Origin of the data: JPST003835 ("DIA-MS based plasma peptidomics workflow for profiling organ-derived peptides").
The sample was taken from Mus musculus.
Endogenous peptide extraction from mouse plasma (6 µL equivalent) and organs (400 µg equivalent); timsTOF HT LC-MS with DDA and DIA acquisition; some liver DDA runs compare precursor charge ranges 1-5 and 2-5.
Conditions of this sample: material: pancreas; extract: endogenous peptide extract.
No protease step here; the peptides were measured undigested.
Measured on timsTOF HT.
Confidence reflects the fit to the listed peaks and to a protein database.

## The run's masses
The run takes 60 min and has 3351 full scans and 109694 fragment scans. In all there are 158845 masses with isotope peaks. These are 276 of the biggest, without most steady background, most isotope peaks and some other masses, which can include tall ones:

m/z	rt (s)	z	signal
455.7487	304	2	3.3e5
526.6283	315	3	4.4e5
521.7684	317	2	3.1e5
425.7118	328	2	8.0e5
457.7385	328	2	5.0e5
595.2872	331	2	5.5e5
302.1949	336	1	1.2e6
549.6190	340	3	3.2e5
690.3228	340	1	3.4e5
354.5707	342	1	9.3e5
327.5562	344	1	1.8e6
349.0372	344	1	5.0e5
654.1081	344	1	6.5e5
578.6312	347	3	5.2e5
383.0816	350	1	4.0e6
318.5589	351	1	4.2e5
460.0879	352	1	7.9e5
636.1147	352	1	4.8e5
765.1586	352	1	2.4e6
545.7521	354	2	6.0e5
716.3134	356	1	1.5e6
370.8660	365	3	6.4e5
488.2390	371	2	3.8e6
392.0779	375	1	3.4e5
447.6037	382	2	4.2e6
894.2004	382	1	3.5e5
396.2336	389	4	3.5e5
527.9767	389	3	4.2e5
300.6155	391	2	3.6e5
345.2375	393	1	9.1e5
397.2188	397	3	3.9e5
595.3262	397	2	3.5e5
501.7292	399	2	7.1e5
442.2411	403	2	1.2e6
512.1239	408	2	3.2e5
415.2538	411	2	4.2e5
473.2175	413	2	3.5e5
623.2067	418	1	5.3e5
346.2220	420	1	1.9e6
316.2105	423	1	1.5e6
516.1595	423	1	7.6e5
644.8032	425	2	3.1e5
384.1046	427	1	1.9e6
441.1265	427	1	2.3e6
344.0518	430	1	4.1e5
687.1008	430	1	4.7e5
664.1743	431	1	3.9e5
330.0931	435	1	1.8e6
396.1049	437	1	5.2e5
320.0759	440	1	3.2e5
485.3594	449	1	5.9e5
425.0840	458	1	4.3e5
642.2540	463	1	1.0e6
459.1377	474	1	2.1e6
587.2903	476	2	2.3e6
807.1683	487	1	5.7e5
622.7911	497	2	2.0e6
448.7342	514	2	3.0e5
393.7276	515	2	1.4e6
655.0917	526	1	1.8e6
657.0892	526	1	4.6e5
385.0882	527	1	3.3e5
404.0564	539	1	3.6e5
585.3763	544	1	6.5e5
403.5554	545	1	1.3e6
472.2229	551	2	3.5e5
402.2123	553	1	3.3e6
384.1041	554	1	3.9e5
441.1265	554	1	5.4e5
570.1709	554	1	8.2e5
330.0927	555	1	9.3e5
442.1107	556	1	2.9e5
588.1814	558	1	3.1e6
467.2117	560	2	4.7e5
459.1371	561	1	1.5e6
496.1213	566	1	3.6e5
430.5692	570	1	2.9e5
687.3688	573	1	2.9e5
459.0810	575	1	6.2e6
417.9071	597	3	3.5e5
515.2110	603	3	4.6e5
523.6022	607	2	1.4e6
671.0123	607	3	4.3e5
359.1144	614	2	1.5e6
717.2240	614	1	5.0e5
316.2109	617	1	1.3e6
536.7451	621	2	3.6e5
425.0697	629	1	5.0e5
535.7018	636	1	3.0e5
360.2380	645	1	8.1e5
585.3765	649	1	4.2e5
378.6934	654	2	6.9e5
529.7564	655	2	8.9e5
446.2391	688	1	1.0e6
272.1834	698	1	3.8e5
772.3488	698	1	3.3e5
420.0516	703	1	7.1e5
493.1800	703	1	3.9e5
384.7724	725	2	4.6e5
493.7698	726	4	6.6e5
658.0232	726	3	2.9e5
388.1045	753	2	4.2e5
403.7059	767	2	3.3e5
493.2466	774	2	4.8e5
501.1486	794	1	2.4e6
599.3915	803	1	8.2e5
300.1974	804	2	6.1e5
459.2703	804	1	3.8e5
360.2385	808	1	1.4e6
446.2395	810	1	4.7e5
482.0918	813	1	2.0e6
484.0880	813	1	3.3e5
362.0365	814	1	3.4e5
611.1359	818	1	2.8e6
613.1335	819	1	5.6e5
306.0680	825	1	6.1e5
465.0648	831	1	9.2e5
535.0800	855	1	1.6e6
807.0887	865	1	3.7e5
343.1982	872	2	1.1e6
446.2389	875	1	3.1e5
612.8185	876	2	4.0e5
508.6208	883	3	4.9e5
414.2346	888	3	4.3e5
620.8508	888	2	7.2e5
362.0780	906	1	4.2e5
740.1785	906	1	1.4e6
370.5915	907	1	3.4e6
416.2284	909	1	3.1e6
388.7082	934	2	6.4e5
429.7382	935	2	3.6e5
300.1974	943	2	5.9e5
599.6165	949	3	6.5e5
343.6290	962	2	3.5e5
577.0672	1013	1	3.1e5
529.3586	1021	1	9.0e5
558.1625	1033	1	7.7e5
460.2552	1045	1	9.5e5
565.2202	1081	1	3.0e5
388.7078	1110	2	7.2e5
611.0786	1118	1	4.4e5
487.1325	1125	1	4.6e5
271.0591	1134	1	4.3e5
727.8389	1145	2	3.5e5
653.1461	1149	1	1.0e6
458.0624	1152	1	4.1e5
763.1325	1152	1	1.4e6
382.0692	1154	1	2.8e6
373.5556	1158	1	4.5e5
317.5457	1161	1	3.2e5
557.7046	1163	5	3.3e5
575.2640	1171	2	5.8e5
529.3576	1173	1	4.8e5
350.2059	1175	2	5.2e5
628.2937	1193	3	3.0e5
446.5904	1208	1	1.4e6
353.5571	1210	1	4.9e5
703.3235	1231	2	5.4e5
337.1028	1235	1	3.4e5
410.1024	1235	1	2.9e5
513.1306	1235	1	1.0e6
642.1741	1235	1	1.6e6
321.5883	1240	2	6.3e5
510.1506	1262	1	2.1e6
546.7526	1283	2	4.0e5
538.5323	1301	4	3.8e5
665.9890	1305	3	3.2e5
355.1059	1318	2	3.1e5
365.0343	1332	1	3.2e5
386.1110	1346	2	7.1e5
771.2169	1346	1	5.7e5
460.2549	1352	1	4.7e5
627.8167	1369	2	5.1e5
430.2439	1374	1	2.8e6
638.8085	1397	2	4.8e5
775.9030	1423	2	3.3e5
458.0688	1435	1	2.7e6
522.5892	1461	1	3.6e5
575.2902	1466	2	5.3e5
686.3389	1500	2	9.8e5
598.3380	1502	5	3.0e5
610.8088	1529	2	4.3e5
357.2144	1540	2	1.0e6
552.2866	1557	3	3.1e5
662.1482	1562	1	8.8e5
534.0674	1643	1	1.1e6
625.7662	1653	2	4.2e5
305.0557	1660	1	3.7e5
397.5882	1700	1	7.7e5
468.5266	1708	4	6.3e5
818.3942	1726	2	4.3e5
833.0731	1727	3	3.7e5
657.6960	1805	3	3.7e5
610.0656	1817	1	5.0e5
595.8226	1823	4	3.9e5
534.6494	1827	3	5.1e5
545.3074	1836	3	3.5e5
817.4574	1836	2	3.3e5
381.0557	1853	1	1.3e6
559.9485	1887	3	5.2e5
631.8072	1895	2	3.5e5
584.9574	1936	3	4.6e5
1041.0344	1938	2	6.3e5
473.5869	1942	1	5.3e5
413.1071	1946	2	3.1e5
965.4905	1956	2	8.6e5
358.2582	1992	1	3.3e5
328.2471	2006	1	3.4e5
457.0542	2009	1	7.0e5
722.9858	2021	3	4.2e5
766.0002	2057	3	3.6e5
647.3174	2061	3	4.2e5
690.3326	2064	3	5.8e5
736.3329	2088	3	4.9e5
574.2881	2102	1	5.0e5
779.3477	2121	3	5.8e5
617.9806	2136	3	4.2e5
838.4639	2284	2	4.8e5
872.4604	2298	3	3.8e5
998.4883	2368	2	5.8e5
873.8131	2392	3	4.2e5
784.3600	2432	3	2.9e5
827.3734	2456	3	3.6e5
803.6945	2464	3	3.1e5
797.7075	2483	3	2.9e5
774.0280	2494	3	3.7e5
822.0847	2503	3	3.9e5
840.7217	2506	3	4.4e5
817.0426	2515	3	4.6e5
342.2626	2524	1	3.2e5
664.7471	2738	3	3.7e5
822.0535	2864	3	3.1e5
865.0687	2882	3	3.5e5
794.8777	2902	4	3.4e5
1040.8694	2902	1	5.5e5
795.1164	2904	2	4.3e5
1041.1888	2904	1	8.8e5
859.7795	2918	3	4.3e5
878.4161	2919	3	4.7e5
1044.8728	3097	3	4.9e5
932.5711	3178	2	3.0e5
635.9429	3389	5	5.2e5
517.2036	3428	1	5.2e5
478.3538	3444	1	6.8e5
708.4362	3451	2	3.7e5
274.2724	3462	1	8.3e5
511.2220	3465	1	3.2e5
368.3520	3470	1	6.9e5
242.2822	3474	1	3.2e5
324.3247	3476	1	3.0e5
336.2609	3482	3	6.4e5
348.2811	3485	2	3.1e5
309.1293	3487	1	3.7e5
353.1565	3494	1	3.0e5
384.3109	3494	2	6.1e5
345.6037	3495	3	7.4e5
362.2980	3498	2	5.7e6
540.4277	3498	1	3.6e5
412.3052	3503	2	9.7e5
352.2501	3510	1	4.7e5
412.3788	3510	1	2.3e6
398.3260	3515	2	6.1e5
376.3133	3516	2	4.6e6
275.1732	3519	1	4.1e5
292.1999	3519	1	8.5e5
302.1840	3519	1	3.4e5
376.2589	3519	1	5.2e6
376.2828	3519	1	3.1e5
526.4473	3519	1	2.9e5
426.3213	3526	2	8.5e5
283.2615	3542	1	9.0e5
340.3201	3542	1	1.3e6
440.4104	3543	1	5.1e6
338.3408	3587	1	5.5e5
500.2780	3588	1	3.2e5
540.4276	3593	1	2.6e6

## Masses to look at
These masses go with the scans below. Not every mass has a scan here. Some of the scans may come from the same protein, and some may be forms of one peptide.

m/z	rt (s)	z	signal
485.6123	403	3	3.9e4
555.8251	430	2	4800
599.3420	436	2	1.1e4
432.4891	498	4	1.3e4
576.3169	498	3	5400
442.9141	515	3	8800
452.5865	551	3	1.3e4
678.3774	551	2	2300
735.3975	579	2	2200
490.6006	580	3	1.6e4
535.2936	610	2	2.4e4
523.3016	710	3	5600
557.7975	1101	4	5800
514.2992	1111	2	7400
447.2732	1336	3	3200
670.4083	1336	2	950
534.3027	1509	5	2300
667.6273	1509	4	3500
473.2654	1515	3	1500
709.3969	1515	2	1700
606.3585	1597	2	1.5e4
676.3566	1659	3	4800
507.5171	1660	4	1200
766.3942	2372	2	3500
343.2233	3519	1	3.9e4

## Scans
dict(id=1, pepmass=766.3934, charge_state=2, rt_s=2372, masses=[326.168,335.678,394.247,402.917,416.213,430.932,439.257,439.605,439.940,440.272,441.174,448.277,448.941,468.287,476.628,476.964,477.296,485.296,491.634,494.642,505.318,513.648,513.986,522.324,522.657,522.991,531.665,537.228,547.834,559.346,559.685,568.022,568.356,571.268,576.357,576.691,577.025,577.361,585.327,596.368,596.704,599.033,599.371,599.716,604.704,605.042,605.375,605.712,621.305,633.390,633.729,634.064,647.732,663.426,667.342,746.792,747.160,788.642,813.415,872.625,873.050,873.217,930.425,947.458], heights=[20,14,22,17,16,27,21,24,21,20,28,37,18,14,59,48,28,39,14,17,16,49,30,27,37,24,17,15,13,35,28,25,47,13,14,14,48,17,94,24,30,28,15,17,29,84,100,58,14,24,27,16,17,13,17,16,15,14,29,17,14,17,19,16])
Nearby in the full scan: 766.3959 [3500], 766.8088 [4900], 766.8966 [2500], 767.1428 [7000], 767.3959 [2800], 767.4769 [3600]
Fragment annotation: 585.327 [y(5)], 813.415 [y(7) +NN], 416.213 [b(4)], 947.458 [b(9)], 930.425 [b(9)-17]
Top candidate: NTLSFGVNNPDLLQ [low]

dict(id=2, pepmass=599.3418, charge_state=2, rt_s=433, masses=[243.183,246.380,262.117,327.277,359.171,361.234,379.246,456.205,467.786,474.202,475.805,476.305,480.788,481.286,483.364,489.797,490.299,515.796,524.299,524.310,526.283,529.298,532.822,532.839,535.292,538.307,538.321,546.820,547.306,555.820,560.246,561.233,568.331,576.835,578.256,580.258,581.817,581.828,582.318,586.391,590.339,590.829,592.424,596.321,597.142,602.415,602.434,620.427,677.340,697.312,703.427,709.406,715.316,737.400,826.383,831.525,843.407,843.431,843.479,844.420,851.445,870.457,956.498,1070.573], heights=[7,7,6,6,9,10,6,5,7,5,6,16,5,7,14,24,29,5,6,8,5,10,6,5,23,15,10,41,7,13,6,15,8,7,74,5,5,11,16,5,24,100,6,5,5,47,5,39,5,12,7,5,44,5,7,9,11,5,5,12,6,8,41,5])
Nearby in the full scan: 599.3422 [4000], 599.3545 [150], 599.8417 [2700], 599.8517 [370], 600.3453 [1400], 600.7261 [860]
Fragment annotation: 578.256 [y(5)], 715.316 [y(6) +H], 843.407 [y(7) +K], 956.498 [y(8) +I], 535.292 [y(9)(2+) +I], 483.364 [b(4)], 620.427 [b(5) +H], 831.525 [b(7) +PN], 489.797 [b(8)(2+) +F], 546.820 [b(9)(2+) +N], 560.246 [y(5)-18], 561.233 [y(5)-17], 697.312 [y(6)-18], 826.383 [y(7)-17], 526.283 [y(9)-18(2+)], 602.415 [b(5)-18], 480.788 [b(8)-18(2+)], 481.286 [b(8)-17(2+)], 538.307 [b(9)-17(2+)], 327.277 [a(3)], 590.339 [precursor-18(2+)], 590.829 [precursor-17(2+)], 262.117 [internal-NF], 359.171 [internal-PNF], 379.246 [internal-IKH], 490.299 [b(8)(2+) iso1]
Top candidate: KIIKHPNFNS [very high]

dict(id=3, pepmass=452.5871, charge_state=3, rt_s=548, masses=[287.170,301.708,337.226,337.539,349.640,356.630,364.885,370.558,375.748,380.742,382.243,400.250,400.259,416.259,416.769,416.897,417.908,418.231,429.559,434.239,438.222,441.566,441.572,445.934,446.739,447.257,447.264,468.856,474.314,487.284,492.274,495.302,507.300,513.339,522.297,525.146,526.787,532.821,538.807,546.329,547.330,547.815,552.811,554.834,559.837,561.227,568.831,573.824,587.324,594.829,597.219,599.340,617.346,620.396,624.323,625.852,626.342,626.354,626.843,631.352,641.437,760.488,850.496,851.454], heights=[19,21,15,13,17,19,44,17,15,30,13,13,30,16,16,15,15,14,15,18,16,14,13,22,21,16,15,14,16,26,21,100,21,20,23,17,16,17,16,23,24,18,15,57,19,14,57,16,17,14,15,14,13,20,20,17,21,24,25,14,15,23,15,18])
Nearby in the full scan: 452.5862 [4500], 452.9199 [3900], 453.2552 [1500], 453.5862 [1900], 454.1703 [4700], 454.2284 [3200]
Against scan 2, this peptide measures about 158.07 Da heavier. Moved by the same mass, divided by the ion's charge: that scan's b(4) to 641.437 (b(6) here), b(8)(2+) to 568.831 (b(10)(2+) here), b(9)(2+) to 625.852 (b(11)(2+) here).
Fragment annotation: 599.340 [y(10)(2+)], 287.170 [b(3) +SAK], 400.259 [b(4) +I], 513.339 [b(5) +I], 641.437 [b(6) +K], 495.302 [b(9)(2+) +HPN], 568.831 [b(10)(2+) +F], 625.852 [b(11)(2+) +N], 561.227 [y(5)-17], 526.787 [y(9)-17(2+)], 626.342 [y(11)-17(2+)], 382.243 [b(4)-18], 760.488 [b(7)-18], 380.742 [b(7)-18(2+)], 559.837 [b(10)-18(2+)], 617.346 [b(11)-17(2+)], 626.354 [b(11)(2+) iso1], 626.843 [y(11)-17(2+) iso1]
Top candidate: SAKIIKHPNFNS [very high]

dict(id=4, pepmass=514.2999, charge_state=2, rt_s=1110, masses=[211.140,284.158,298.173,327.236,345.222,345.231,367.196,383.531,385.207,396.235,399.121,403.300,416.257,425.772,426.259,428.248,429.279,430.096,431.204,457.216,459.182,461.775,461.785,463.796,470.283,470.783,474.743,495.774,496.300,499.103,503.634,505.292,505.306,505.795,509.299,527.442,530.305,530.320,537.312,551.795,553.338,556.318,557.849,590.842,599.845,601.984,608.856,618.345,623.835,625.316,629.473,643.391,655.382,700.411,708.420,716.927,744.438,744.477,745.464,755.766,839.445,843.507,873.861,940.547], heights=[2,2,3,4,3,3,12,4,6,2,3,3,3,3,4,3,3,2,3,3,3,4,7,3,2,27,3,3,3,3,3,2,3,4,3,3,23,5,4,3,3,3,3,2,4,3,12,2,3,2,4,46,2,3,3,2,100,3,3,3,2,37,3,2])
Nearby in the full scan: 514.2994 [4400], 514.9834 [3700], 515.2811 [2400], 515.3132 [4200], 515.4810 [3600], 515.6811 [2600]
Fragment annotation: 345.222 [y(3) +RVA], 416.257 [y(4) +A], 530.305 [y(5) +N], 643.391 [y(6) +L], 744.438 [y(7) +T], 843.507 [y(8) +V], 940.547 [y(9) +P], 470.783 [y(9)(2+)], 284.158 [b(3) +SPV], 385.207 [b(4) +T], 461.775 [y(9)-18(2+)], 367.196 [b(4)-18], 505.292 [precursor-18(2+)], 505.795 [precursor-17(2+)], 298.173 [internal-PVT], 428.248 [internal-VTLN]
Top candidate: SPVTLNARVA [very high]

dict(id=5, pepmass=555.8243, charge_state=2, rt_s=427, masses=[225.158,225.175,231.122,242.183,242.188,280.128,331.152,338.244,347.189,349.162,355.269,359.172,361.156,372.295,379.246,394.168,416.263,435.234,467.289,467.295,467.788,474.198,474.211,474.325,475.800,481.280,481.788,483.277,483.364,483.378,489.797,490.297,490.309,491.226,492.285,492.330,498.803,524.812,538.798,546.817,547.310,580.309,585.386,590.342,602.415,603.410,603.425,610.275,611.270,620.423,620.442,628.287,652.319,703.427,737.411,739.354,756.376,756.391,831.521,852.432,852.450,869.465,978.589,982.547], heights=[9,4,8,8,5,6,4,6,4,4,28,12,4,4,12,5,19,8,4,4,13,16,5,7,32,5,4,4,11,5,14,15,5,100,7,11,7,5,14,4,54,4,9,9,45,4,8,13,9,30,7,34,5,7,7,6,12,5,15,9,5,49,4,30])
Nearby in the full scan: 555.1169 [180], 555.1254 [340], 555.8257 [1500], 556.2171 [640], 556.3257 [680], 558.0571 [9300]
Compared with scan 2, this peptide measures about 87.04 Da lighter. Recurring here: scan 2's b(4), b(5), b(7) and b(8)(2+). Shifted by that mass: scan 2's y(5) to 491.226 (y(4) here), y(6) to 628.287 (y(5) here), y(7) to 756.376 (y(6) here), y(8) to 869.465 (y(7) here).
Fragment annotation: 280.128 [y(2) +FN], 394.168 [y(3) +N], 491.226 [y(4) +P], 628.287 [y(5) +H], 756.376 [y(6) +K], 869.465 [y(7) +I], 435.234 [y(7)(2+)], 982.547 [y(8) +I], 242.188 [b(2) +KI], 355.269 [b(3) +I], 483.364 [b(4) +K], 620.423 [b(5) +H], 831.521 [b(7) +PN], 416.263 [b(7)(2+)], 978.589 [b(8) +F], 489.797 [b(8)(2+)], 474.198 [y(4)-17], 739.354 [y(6)-17], 852.432 [y(7)-17], 225.158 [b(2)-17], 338.244 [b(3)-17], 602.415 [b(5)-18], 481.280 [b(8)-17(2+)], 546.817 [precursor-18(2+)], 547.310 [precursor-17(2+)], 349.162 [internal-HPN], 359.172 [internal-PNF], 379.246 [internal-IKH], 492.330 [internal-IIKH], 490.297 [b(8)(2+) iso1]
Top candidate: KIIKHPNFN [very high]

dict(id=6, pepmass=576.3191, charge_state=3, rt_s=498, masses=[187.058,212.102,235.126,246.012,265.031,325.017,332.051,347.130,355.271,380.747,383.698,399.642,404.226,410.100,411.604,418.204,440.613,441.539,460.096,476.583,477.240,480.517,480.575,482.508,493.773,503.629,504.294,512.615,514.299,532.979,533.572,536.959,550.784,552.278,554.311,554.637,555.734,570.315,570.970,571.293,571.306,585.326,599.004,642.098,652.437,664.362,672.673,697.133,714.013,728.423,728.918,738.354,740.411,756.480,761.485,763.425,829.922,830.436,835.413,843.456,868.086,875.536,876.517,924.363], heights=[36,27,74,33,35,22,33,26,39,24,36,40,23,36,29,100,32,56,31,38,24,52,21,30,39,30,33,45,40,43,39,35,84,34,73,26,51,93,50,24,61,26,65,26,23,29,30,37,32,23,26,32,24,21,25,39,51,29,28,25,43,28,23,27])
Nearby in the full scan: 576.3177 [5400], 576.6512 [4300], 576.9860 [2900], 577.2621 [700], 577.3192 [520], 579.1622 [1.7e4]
Fragment annotation: 477.240 [y(4)], 738.354 [y(6) +NF], 835.413 [y(7) +P], 418.204 [y(7)(2+)], 550.784 [y(9)(2+) +KH], 763.425 [y(13)(2+)], 514.299 [b(5)], 570.315 [precursor-18(3+)]
Top candidate: NSAKIIKHPNFNSRT [high]

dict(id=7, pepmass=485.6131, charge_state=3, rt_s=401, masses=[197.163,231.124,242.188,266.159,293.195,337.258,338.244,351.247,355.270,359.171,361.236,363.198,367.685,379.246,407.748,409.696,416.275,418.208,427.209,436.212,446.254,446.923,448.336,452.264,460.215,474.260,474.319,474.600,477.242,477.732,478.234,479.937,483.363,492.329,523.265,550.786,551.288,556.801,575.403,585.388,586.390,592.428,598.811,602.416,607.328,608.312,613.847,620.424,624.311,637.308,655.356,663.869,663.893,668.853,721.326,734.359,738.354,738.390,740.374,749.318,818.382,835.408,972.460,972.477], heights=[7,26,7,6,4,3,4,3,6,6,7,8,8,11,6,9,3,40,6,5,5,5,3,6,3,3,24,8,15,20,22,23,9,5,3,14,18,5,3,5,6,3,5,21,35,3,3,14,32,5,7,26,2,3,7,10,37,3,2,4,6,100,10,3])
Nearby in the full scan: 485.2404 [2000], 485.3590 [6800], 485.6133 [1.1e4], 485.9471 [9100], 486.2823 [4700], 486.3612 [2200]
Relative to scan 2, this peptide measures about 257.15 Da heavier. The peaks in common include that scan's b(4) and b(5). Moved by the same mass, divided by the ion's charge: that scan's y(5) to 835.408 (y(7) here), y(6) to 972.460 (y(8) here), y(9)(2+) to 663.869 (y(11)(2+) here).
Fragment annotation: 363.198 [y(3) +SRT], 477.242 [y(4) +N], 624.311 [y(5) +F], 738.354 [y(6) +N], 835.408 [y(7) +P], 418.208 [y(7)(2+)], 972.460 [y(8) +H], 550.786 [y(9)(2+) +K], 607.328 [y(10)(2+) +I], 663.869 [y(11)(2+) +I], 242.188 [b(2) +KI], 355.270 [b(3) +I], 483.363 [b(4) +K], 620.424 [b(5) +H], 460.215 [y(4)-17], 721.326 [y(6)-17], 818.382 [y(7)-17], 409.696 [y(7)-17(2+)], 477.732 [y(8)-18(2+)], 598.811 [y(10)-17(2+)], 655.356 [y(11)-17(2+)], 337.258 [b(3)-18], 338.244 [b(3)-17], 602.416 [b(5)-18], 407.748 [b(7)-17(2+)], 592.428 [a(5)], 479.937 [precursor-17(3+)], 359.171 [internal-PNF], 379.246 [internal-IKH], 492.329 [internal-IIKH], 478.234 [y(8)-18(2+) iso1], 551.288 [y(9)(2+) iso1]
Top candidate: KIIKHPNFNSRT [very high]

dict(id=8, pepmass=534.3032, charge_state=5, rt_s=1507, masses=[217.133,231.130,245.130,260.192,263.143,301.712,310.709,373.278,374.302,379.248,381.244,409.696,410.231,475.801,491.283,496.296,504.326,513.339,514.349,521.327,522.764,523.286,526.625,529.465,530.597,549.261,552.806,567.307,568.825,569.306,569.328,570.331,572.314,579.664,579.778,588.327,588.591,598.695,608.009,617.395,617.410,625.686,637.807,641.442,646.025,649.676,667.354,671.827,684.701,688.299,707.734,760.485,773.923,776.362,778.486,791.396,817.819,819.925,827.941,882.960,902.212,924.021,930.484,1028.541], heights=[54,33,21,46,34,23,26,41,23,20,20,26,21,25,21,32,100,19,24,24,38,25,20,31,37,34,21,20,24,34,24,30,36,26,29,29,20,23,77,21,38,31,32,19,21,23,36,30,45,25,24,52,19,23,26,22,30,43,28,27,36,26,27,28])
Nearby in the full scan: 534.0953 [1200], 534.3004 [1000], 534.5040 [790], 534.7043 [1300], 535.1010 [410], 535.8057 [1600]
Compared with scan 3, the neutral mass is about 1311.74 Da heavier. The peaks in common include that scan's b(5), b(6) and b(10)(2+).
Fragment annotation: 260.192 [y(2) +IK], 373.278 [y(3) +L], 504.326 [y(4) +M], 617.410 [y(5) +I], 513.339 [b(5)], 641.442 [b(6) +K], 778.486 [b(7) +H], 568.825 [b(10)(2+) +PNF], 608.009 [b(16)(3+)], 646.025 [b(17)(3+) +N], 760.485 [b(7)-18], 381.244 [b(7)-17(2+)], 379.248 [internal-IKH], 569.328 [b(10)(2+) iso1]
Top candidate: SAKIIKHPNFNSRTLNNDIMLIK [high]

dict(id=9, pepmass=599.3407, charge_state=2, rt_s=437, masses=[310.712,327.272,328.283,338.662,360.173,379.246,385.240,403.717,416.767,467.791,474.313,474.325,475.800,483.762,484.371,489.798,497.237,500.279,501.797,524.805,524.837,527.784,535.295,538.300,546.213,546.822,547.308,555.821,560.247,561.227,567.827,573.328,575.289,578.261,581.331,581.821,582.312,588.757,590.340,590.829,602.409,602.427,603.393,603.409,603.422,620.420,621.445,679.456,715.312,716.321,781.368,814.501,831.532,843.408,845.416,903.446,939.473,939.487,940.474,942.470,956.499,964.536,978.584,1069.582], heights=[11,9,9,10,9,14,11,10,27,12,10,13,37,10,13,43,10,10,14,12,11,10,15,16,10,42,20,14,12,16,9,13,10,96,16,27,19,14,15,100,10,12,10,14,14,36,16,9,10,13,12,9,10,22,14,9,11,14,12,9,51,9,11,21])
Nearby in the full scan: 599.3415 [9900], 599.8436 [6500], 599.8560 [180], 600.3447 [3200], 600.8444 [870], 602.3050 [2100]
Same precursor as scan 2 and at about the same time. Shared peaks include scan 2's b(7), b(8)(2+), b(9)(2+), y(5), y(6), y(7), y(8) and y(9)(2+).
Fragment annotation: 578.261 [y(5)], 715.312 [y(6) +H], 843.408 [y(7) +K], 956.499 [y(8) +I], 1069.582 [y(9) +I], 535.295 [y(9)(2+)], 620.420 [b(5)], 310.712 [b(5)(2+)], 831.532 [b(7) +PN], 978.584 [b(8) +F], 489.798 [b(8)(2+)], 546.822 [b(9)(2+) +N], 560.247 [y(5)-18], 561.227 [y(5)-17], 939.473 [y(8)-17], 602.409 [b(5)-18], 603.393 [b(5)-17], 814.501 [b(7)-17], 538.300 [b(9)-17(2+)], 327.272 [a(3)], 590.340 [precursor-18(2+)], 590.829 [precursor-17(2+)], 379.246 [internal-IKH], 940.474 [y(8)-17 iso1]
Top candidate: KIIKHPNFNS [very high]

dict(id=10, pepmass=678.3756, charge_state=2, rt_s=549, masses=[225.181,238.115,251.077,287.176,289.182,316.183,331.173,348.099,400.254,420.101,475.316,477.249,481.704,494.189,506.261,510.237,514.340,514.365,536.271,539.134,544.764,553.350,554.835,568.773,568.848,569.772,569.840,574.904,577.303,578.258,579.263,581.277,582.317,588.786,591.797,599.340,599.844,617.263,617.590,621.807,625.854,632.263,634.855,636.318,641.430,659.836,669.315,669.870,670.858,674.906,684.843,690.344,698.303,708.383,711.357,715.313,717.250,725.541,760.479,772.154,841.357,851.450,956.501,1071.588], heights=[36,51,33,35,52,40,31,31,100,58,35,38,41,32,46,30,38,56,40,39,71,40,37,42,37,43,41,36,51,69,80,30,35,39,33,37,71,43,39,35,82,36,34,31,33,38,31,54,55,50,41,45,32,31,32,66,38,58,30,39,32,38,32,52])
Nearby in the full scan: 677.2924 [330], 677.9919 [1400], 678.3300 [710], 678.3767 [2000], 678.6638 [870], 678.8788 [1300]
Same neutral mass as scan 3, in a different charge state and at about the same time. Recurring here: scan 3's b(3), b(4), b(6), b(11)(2+) and y(10)(2+).
Fragment annotation: 578.258 [y(5)], 715.313 [y(6) +H], 956.501 [y(8) +IK], 599.340 [y(10)(2+) +KI], 634.855 [y(11)(2+) +A], 287.176 [b(3) +SAK], 400.254 [b(4) +I], 641.430 [b(6) +IK], 625.854 [b(11)(2+)], 698.303 [y(6)-17], 760.479 [b(7)-18], 669.870 [precursor-17(2+)]
Top candidate: SAKIIKHPNFNS [very high]

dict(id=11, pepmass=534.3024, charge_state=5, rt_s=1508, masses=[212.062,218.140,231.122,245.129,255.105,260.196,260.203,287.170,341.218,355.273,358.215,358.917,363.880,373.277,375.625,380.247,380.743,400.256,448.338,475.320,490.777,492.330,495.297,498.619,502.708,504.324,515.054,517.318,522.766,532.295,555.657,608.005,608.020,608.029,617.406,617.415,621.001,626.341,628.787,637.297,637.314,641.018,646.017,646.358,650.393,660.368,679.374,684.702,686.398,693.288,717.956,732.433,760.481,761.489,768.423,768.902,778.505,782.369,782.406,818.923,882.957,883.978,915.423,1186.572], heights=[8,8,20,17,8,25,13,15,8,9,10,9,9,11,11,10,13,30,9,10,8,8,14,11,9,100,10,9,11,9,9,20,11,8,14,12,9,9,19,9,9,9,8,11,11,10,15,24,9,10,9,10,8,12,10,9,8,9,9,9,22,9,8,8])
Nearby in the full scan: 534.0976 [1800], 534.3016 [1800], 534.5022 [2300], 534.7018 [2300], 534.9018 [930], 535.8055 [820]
Same precursor as scan 8 and at about the same time. Shared peaks include scan 8's b(16)(3+), b(17)(3+), y(2), y(3), y(4) and y(5).
Fragment annotation: 260.196 [y(2) +IK], 373.277 [y(3) +L], 504.324 [y(4) +M], 617.406 [y(5) +I], 732.433 [y(6) +D], 287.170 [b(3) +SAK], 400.256 [b(4) +I], 778.505 [b(7) +IKH], 495.297 [b(9)(2+) +PN], 498.619 [b(13)(3+)], 532.295 [b(14)(3+) +T], 608.005 [b(16)(3+) +LN], 646.017 [b(17)(3+) +N], 760.481 [b(7)-18], 380.743 [b(7)-18(2+)], 660.368 [b(12)-18(2+)], 358.215 [internal-IML], 492.330 [internal-IIKH]
Top candidate: SAKIIKHPNFNSRTLNNDIMLIK [very high]

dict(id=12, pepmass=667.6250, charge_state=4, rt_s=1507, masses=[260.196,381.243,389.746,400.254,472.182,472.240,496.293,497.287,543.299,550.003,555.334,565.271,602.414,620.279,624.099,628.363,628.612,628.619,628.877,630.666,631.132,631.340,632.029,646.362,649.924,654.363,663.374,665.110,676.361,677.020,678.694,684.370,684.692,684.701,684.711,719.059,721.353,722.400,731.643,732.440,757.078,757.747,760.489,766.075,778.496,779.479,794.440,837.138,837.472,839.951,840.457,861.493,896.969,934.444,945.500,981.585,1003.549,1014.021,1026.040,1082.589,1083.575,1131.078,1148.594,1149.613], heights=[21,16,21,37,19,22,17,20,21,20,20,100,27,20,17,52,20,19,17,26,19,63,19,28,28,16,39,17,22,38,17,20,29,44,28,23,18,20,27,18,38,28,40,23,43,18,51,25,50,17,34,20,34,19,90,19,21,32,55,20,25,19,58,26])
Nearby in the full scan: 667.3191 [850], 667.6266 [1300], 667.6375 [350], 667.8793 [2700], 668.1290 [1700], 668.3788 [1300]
The same neutral mass as scan 11, at another charge and at about the same time. Recurring here: scan 11's b(4), b(7), y(2) and y(6).
Fragment annotation: 260.196 [y(2) +IK], 732.440 [y(6)], 839.951 [y(14)(2+)], 896.969 [y(15)(2+) +N], 945.500 [y(16)(2+) +P], 630.666 [y(16)(3+)], 1014.021 [y(17)(2+) +H], 676.361 [y(17)(3+)], 719.059 [y(18)(3+) +K], 794.440 [y(20)(3+) +II], 837.138 [y(21)(3+) +K], 400.254 [b(4)], 778.496 [b(7) +IKH], 389.746 [b(7)(2+)], 1026.040 [b(18)(2+)], 684.370 [b(18)(3+)], 1082.589 [b(19)(2+) +I], 760.489 [b(7)-18], 381.243 [b(7)-17(2+)], 663.374 [precursor-17(4+)], 684.701 [b(18)(3+) iso1], 837.472 [y(21)(3+) iso1], 840.457 [y(14)(2+) iso1]
Top candidate: SAKIIKHPNFNSRTLNNDIMLIK [very high]

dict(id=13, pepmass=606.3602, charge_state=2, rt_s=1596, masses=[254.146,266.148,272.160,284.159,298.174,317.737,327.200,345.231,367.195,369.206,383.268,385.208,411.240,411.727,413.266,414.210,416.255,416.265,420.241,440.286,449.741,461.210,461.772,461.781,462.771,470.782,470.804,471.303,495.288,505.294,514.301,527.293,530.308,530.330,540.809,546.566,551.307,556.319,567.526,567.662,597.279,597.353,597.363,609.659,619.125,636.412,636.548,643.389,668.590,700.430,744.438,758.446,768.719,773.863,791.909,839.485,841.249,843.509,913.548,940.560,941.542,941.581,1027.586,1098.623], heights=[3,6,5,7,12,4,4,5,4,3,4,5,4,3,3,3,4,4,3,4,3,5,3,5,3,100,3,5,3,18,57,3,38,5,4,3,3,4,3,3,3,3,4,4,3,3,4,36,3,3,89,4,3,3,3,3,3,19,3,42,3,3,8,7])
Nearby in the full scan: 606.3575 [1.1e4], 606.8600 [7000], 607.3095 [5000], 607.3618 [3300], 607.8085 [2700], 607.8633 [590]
Compared with scan 4, this peptide measures about 184.12 Da heavier. The peaks in common include scan 4's y(3), y(4), y(5), y(6), y(7), y(8), y(9) and y(9)(2+).
Fragment annotation: 345.231 [y(3) +RVA], 416.265 [y(4) +A], 530.308 [y(5) +N], 643.389 [y(6) +L], 744.438 [y(7) +T], 843.509 [y(8) +V], 940.560 [y(9) +P], 470.782 [y(9)(2+)], 1027.586 [y(10) +S], 514.301 [y(10)(2+)], 1098.623 [y(11) +A], 272.160 [b(3) +LAS], 369.206 [b(4) +P], 461.781 [y(9)-18(2+)], 505.294 [y(10)-18(2+)], 540.809 [y(11)-18(2+)], 254.146 [b(3)-18], 597.353 [precursor-18(2+)], 266.148 [internal-SPV-18], 284.159 [internal-SPV], 298.174 [internal-PVT], 385.208 [internal-SPVT]
Top candidate: LASPVTLNARVA [very high]

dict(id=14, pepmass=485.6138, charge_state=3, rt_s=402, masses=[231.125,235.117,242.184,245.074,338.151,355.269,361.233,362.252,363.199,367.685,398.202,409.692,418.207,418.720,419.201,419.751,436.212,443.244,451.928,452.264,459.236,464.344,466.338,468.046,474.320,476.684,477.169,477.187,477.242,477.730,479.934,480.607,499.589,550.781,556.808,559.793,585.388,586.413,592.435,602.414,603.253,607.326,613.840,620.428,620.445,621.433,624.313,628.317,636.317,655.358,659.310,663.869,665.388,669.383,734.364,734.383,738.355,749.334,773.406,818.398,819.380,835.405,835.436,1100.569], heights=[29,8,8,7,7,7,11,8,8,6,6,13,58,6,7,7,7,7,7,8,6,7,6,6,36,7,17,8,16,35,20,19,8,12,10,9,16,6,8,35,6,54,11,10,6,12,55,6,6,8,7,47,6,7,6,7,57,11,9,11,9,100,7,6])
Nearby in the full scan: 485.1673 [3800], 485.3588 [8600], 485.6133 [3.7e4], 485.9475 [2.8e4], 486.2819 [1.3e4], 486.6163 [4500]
The same precursor as scan 7 and at about the same time. Recurring here: that scan's y(4), y(5), y(6), y(7), y(7)(2+), y(9)(2+), y(10)(2+) and y(11)(2+).
Fragment annotation: 363.199 [y(3) +SRT], 477.242 [y(4) +N], 624.313 [y(5) +F], 738.355 [y(6) +N], 835.405 [y(7) +P], 418.207 [y(7)(2+)], 1100.569 [y(9) +KH], 550.781 [y(9)(2+)], 607.326 [y(10)(2+) +I], 663.869 [y(11)(2+) +I], 242.184 [b(2) +KI], 355.269 [b(3) +I], 620.428 [b(5) +KH], 459.236 [y(4)-18], 409.692 [y(7)-17(2+)], 477.730 [y(8)-18(2+)], 655.358 [y(11)-17(2+)], 466.338 [b(4)-17], 602.414 [b(5)-18], 479.934 [precursor-17(3+)], 235.117 [internal-HP]
Top candidate: KIIKHPNFNSRT [very high]

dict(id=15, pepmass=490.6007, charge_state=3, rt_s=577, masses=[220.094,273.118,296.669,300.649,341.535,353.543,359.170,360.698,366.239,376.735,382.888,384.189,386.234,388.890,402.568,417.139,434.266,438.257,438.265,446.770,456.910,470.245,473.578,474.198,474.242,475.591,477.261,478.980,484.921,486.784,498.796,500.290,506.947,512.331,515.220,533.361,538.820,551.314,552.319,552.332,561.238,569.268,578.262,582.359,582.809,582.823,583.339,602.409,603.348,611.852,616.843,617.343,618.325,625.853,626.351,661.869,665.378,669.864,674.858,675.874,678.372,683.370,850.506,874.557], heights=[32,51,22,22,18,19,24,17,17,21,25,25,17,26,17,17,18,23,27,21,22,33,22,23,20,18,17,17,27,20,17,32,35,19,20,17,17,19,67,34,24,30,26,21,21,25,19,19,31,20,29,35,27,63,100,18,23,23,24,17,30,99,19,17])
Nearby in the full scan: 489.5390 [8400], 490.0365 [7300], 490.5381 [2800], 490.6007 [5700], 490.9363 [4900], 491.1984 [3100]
Against scan 9, the neutral mass is about 272.11 Da heavier. Shared peaks include that scan's y(5). Shifted by that mass, divided by the ion's charge: scan 9's b(5)(2+) to 446.770 (b(8)(2+) here), b(8)(2+) to 625.853 (b(11)(2+) here).
Fragment annotation: 220.094 [y(2) +NS], 578.262 [y(5) +PNF], 678.372 [y(12)(2+)], 273.118 [b(3) +NSA], 446.770 [b(8)(2+)], 552.319 [b(10)(2+) +PN], 625.853 [b(11)(2+) +F], 561.238 [y(5)-17], 470.245 [y(8)-17(2+)], 626.351 [y(11)-17(2+)], 669.864 [y(12)-17(2+)], 384.189 [b(4)-17], 438.257 [b(8)-17(2+)], 486.784 [b(9)-17(2+)], 616.843 [b(11)-18(2+)], 617.343 [b(11)-17(2+)], 484.921 [precursor-17(3+)], 359.170 [internal-PNF]
Top candidate: NSAKIIKHPNFNS [high]

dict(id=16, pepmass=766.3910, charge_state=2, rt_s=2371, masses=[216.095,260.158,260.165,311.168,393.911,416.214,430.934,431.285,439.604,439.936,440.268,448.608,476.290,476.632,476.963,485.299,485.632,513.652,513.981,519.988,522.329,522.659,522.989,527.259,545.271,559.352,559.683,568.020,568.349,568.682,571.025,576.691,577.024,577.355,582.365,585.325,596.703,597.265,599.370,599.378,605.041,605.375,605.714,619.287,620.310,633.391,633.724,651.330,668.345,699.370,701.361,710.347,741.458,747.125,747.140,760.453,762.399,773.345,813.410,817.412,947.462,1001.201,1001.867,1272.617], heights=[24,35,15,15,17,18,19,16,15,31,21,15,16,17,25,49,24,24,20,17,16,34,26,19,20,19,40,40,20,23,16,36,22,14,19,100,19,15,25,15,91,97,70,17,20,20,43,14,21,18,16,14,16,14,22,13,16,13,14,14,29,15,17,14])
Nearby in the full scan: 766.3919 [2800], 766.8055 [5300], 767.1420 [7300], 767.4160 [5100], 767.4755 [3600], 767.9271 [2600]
Fragment annotation: 260.158 [y(2) +LQ], 585.325 [y(5) +PDL], 699.370 [y(6) +N], 813.410 [y(7) +N], 216.095 [b(2) +NT], 416.214 [b(4) +LS], 620.310 [b(6) +FG], 947.462 [b(9) +VNN], 1272.617 [b(12) +PDL], 311.168 [b(3)-18], 545.271 [b(5)-18], 701.361 [b(7)-18]
Top candidate: NTLSFGVNNPDLLQ [very high]

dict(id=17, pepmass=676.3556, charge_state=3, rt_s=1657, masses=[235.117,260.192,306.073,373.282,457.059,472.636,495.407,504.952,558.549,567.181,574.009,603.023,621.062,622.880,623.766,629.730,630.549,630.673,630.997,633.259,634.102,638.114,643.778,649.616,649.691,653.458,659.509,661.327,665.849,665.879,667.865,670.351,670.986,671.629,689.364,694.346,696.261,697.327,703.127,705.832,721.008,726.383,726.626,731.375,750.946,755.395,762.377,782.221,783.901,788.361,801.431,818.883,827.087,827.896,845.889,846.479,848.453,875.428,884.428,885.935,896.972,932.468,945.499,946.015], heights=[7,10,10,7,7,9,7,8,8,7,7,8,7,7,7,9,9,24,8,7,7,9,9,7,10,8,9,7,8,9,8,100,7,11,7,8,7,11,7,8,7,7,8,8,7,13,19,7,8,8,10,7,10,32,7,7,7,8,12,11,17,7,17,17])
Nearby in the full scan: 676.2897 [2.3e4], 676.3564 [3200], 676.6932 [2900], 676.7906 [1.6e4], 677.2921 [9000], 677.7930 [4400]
Against scan 12, this peptide measures about 640.43 Da lighter. The peaks in common include that scan's y(2), y(15)(2+), y(16)(2+) and y(16)(3+). Moved by the same mass, divided by the ion's charge: scan 12's b(18)(2+) to 705.832 (b(12)(2+) here), b(19)(2+) to 762.377 (b(13)(2+) here).
Fragment annotation: 260.192 [y(2) +IK], 373.282 [y(3) +L], 846.479 [y(7)], 665.879 [y(11)(2+)], 896.972 [y(15)(2+)], 945.499 [y(16)(2+) +P], 630.673 [y(16)(3+)], 235.117 [b(2) +HP], 705.832 [b(12)(2+)], 762.377 [b(13)(2+) +I], 827.896 [b(14)(2+) +M], 884.428 [b(15)(2+) +L], 697.327 [b(12)-17(2+)], 818.883 [b(14)-18(2+)], 875.428 [b(15)-18(2+)], 932.468 [b(16)-17(2+)], 670.351 [precursor-18(3+)]
Top candidate: HPNFNSRTLNNDIMLIK [very high]

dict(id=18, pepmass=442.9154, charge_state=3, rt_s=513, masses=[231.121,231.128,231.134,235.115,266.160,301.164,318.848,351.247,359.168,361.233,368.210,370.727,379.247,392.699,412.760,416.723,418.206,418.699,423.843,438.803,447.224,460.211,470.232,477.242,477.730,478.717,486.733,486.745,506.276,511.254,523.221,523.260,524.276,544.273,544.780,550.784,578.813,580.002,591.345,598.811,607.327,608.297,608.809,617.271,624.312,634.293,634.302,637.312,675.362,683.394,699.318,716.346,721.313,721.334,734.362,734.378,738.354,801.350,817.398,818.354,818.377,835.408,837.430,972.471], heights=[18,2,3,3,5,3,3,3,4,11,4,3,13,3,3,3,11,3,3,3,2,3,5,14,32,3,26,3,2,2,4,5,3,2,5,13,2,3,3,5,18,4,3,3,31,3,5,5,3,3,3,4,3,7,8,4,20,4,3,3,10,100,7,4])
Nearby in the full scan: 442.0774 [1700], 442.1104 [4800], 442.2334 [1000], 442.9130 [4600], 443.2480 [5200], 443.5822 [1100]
Against scan 7, the neutral mass is about 128.09 Da lighter. Shared peaks include scan 7's y(4), y(5), y(6), y(7), y(7)(2+), y(8), y(9)(2+) and y(10)(2+).
Fragment annotation: 477.242 [y(4)], 624.312 [y(5) +F], 738.354 [y(6) +N], 835.408 [y(7) +P], 418.206 [y(7)(2+)], 972.471 [y(8) +H], 486.733 [y(8)(2+)], 550.784 [y(9)(2+) +K], 607.327 [y(10)(2+) +I], 460.211 [y(4)-17], 721.334 [y(6)-17], 817.398 [y(7)-18], 818.377 [y(7)-17], 477.730 [y(8)-18(2+)], 598.811 [y(10)-17(2+)], 266.160 [internal-KH], 379.247 [internal-IKH], 716.346 [internal-PNFNSR]
Top candidate: IIKHPNFNSRT [very high]

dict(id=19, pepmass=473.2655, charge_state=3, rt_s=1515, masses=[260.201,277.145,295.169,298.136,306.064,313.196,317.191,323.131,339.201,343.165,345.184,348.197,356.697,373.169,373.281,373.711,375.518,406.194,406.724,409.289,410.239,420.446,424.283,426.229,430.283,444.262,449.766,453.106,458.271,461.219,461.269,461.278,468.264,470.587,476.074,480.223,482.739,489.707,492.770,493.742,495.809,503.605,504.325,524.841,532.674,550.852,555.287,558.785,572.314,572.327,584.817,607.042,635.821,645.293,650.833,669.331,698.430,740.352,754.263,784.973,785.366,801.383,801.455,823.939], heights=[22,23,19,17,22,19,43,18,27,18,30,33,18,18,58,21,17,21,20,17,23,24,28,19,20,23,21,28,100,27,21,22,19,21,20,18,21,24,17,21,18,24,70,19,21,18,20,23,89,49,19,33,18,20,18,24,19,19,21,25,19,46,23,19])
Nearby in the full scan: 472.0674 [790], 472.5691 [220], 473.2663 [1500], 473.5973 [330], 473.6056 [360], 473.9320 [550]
Fragment annotation: 373.281 [y(3) +LIK], 504.325 [y(4) +M], 345.184 [b(3) +SRT], 458.271 [b(4) +L], 572.314 [b(5) +N], 801.383 [b(7) +ND], 555.287 [b(5)-17], 669.331 [b(6)-17], 317.191 [a(3)]
Top candidate: SRTLNNDIMLIK [very high]

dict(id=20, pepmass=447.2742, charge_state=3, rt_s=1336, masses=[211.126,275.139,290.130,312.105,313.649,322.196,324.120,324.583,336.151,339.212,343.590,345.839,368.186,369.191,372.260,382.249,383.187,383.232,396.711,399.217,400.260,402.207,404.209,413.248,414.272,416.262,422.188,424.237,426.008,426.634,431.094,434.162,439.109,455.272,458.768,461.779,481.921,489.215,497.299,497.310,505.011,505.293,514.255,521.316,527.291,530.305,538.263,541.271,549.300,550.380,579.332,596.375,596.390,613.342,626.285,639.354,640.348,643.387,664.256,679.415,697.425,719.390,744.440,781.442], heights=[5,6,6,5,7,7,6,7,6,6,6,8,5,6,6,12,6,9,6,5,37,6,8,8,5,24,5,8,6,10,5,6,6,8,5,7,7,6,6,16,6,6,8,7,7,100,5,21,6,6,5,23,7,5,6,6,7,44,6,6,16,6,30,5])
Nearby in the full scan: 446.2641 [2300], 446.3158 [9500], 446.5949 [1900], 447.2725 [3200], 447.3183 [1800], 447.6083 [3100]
Relative to scan 13, the neutral mass is about 128.09 Da heavier. The peaks in common include that scan's y(4), y(5), y(6) and y(7). Shifted by that mass: scan 13's b(3) to 400.260 (b(4) here), b(4) to 497.310 (b(5) here).
Fragment annotation: 416.262 [y(4)], 530.305 [y(5) +N], 643.387 [y(6) +L], 322.196 [y(6)(2+)], 744.440 [y(7) +T], 400.260 [b(4)], 497.310 [b(5) +P], 596.375 [b(6) +V], 697.425 [b(7) +T], 413.248 [y(8)-18(2+)], 461.779 [y(9)-18(2+)], 505.293 [y(10)-18(2+)], 382.249 [b(4)-18], 383.232 [b(4)-17], 679.415 [b(7)-18], 372.260 [a(4)], 455.272 [internal-LNAR]
Top candidate: KLASPVTLNARVA [very high]

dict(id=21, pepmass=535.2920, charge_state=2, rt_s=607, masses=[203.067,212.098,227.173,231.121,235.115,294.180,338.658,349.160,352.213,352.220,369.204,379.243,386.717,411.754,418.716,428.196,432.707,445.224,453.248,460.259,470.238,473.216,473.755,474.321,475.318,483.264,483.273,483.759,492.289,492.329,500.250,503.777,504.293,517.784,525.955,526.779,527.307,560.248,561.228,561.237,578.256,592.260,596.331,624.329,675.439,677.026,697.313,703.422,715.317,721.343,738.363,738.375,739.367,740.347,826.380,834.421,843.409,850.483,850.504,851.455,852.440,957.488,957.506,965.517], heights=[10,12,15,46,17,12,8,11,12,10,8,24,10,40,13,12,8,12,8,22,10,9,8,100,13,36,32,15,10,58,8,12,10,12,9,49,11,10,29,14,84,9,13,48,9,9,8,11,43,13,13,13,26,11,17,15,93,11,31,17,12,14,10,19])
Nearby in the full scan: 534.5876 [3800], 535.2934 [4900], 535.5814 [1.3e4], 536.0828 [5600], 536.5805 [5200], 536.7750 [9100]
Relative to scan 9, this peptide measures about 128.10 Da lighter. Recurring here: scan 9's y(5), y(6) and y(7). Moved by the same mass: that scan's b(5) to 492.329 (b(4) here), b(7) to 703.422 (b(6) here), b(8) to 850.483 (b(7) here).
Fragment annotation: 578.256 [y(5)], 715.317 [y(6) +H], 843.409 [y(7) +K], 227.173 [b(2) +II], 492.329 [b(4) +KH], 703.422 [b(6) +PN], 352.213 [b(6)(2+)], 850.483 [b(7) +F], 203.067 [y(2)-17], 560.248 [y(5)-18], 561.228 [y(5)-17], 697.313 [y(6)-18], 349.160 [y(6)-18(2+)], 826.380 [y(7)-17], 470.238 [y(8)-17(2+)], 474.321 [b(4)-18], 526.779 [precursor-17(2+)], 379.243 [internal-IKH], 473.216 [internal-PNFN]
Top candidate: IIKHPNFNS [high]

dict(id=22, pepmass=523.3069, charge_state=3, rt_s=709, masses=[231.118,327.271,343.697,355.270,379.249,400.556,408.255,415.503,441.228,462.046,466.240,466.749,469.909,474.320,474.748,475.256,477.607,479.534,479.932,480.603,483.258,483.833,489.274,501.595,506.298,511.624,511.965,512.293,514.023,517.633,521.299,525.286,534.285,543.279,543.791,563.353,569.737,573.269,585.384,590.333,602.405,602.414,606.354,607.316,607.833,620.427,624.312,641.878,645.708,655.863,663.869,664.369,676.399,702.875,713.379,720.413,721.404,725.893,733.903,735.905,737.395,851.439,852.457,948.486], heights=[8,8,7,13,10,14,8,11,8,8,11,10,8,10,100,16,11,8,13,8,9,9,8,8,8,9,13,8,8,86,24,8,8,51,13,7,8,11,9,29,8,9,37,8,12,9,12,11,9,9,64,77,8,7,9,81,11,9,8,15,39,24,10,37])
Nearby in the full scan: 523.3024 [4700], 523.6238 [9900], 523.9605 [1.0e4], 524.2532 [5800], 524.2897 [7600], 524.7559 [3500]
Relative to scan 14, the neutral mass is about 113.08 Da heavier. Recurring here: scan 14's b(3) and b(5). Moved by the same mass, divided by the ion's charge: scan 14's y(4) to 590.333 (y(5) here), y(5) to 737.395 (y(6) here), y(6) to 851.439 (y(7) here), y(7) to 948.486 (y(8) here), y(7)(2+) to 474.748 (y(8)(2+) here).
Fragment annotation: 590.333 [y(5)], 737.395 [y(6) +F], 851.439 [y(7) +N], 948.486 [y(8) +P], 474.748 [y(8)(2+)], 543.279 [y(9)(2+) +H], 663.869 [y(11)(2+) +IK], 720.413 [y(12)(2+) +I], 355.270 [b(3) +KII], 620.427 [b(5) +KH], 466.240 [y(8)-17(2+)], 602.414 [b(5)-18], 327.271 [a(3)], 517.633 [precursor-17(3+)], 379.249 [internal-IKH], 664.369 [y(11)(2+) iso1]
Top candidate: KIIKHPNFNSRTL [very high]

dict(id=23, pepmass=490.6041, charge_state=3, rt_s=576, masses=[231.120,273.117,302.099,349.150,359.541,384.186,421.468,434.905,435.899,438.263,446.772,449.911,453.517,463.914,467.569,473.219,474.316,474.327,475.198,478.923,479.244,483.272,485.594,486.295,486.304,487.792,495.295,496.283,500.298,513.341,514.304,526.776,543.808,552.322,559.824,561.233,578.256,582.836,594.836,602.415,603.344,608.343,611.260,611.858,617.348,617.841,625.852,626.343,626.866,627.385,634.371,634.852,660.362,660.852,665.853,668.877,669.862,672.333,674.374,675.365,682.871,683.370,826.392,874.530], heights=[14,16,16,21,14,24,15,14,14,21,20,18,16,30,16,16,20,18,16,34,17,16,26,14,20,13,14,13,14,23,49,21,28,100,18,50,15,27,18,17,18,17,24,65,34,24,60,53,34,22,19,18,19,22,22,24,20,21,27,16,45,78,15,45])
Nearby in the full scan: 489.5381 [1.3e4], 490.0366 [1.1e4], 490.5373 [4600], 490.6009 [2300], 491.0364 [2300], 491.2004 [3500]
Same precursor as scan 15 and at about the same time. The peaks in common include that scan's b(3), b(8)(2+), b(10)(2+), b(11)(2+) and y(5).
Fragment annotation: 578.256 [y(5)], 634.852 [y(11)(2+)], 273.117 [b(3) +NSA], 514.304 [b(5) +KI], 627.385 [b(6) +I], 446.772 [b(8)(2+) +KH], 495.295 [b(9)(2+) +P], 552.322 [b(10)(2+) +N], 625.852 [b(11)(2+) +F], 682.871 [b(12)(2+) +N], 349.150 [y(3)-18], 561.233 [y(5)-17], 826.392 [y(7)-17], 526.776 [y(9)-17(2+)], 626.343 [y(11)-17(2+)], 669.862 [y(12)-17(2+)], 384.186 [b(4)-17], 496.283 [b(5)-18], 874.530 [b(8)-18], 438.263 [b(8)-17(2+)], 486.295 [b(9)-18(2+)], 543.808 [b(10)-17(2+)], 617.348 [b(11)-17(2+)], 674.374 [b(12)-17(2+)], 486.304 [a(5)]
Top candidate: NSAKIIKHPNFNS [very high]

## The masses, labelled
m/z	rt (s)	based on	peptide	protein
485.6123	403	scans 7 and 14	KIIKHPNFNSRT	Try4 (or a close relative)
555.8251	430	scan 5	KIIKHPNFN	Try4 (or a close relative)
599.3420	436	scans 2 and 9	KIIKHPNFNS	Try4 (or a close relative)
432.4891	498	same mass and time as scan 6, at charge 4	NSAKIIKHPNFNSRT	Try4 (or a close relative)
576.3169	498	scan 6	NSAKIIKHPNFNSRT	Try4 (or a close relative)
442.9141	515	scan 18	IIKHPNFNSRT	Try4 (or a close relative)
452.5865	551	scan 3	SAKIIKHPNFNS	Try4 (or a close relative)
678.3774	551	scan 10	SAKIIKHPNFNS	Try4 (or a close relative)
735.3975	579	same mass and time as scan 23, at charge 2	NSAKIIKHPNFNS	Try4 (or a close relative)
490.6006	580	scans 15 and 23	NSAKIIKHPNFNS	Try4 (or a close relative)
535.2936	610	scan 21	IIKHPNFNS	Try4 (or a close relative)
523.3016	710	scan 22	KIIKHPNFNSRTL	Try4 (or a close relative)
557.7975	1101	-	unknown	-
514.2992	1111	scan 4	SPVTLNARVA	Try4 (or a close relative)
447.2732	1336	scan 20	KLASPVTLNARVA	Try4 (or a close relative)
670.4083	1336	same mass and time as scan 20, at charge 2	KLASPVTLNARVA	Try4 (or a close relative)
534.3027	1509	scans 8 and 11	SAKIIKHPNFNSRTLNNDIMLIK	Try4 (or a close relative)
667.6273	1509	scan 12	SAKIIKHPNFNSRTLNNDIMLIK	Try4 (or a close relative)
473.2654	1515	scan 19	SRTLNNDIMLIK	Try4 (or a close relative)
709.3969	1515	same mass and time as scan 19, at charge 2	SRTLNNDIMLIK	Try4 (or a close relative)
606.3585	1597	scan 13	LASPVTLNARVA	Try4 (or a close relative)
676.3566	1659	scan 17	HPNFNSRTLNNDIMLIK	Try4 (or a close relative)
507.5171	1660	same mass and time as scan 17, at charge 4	HPNFNSRTLNNDIMLIK	Try4 (or a close relative)
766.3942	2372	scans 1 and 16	NTLSFGVNNPDLLQ	Try4 (or a close relative)
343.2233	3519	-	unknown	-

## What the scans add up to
- Scans 2, 3, 4, 5, 6, 7, 8, 9, 10, 11, 12, 13, 14, 15, 16, 17, 18, 19, 20, 21, 22 and 23: 16 peptides of Trypsin-4 (Try4, Q9R0T7). These scans cover residues 89-124 and 146-159 of its 246 residues. Each could also come from a close relative. Scan 1 may belong here too.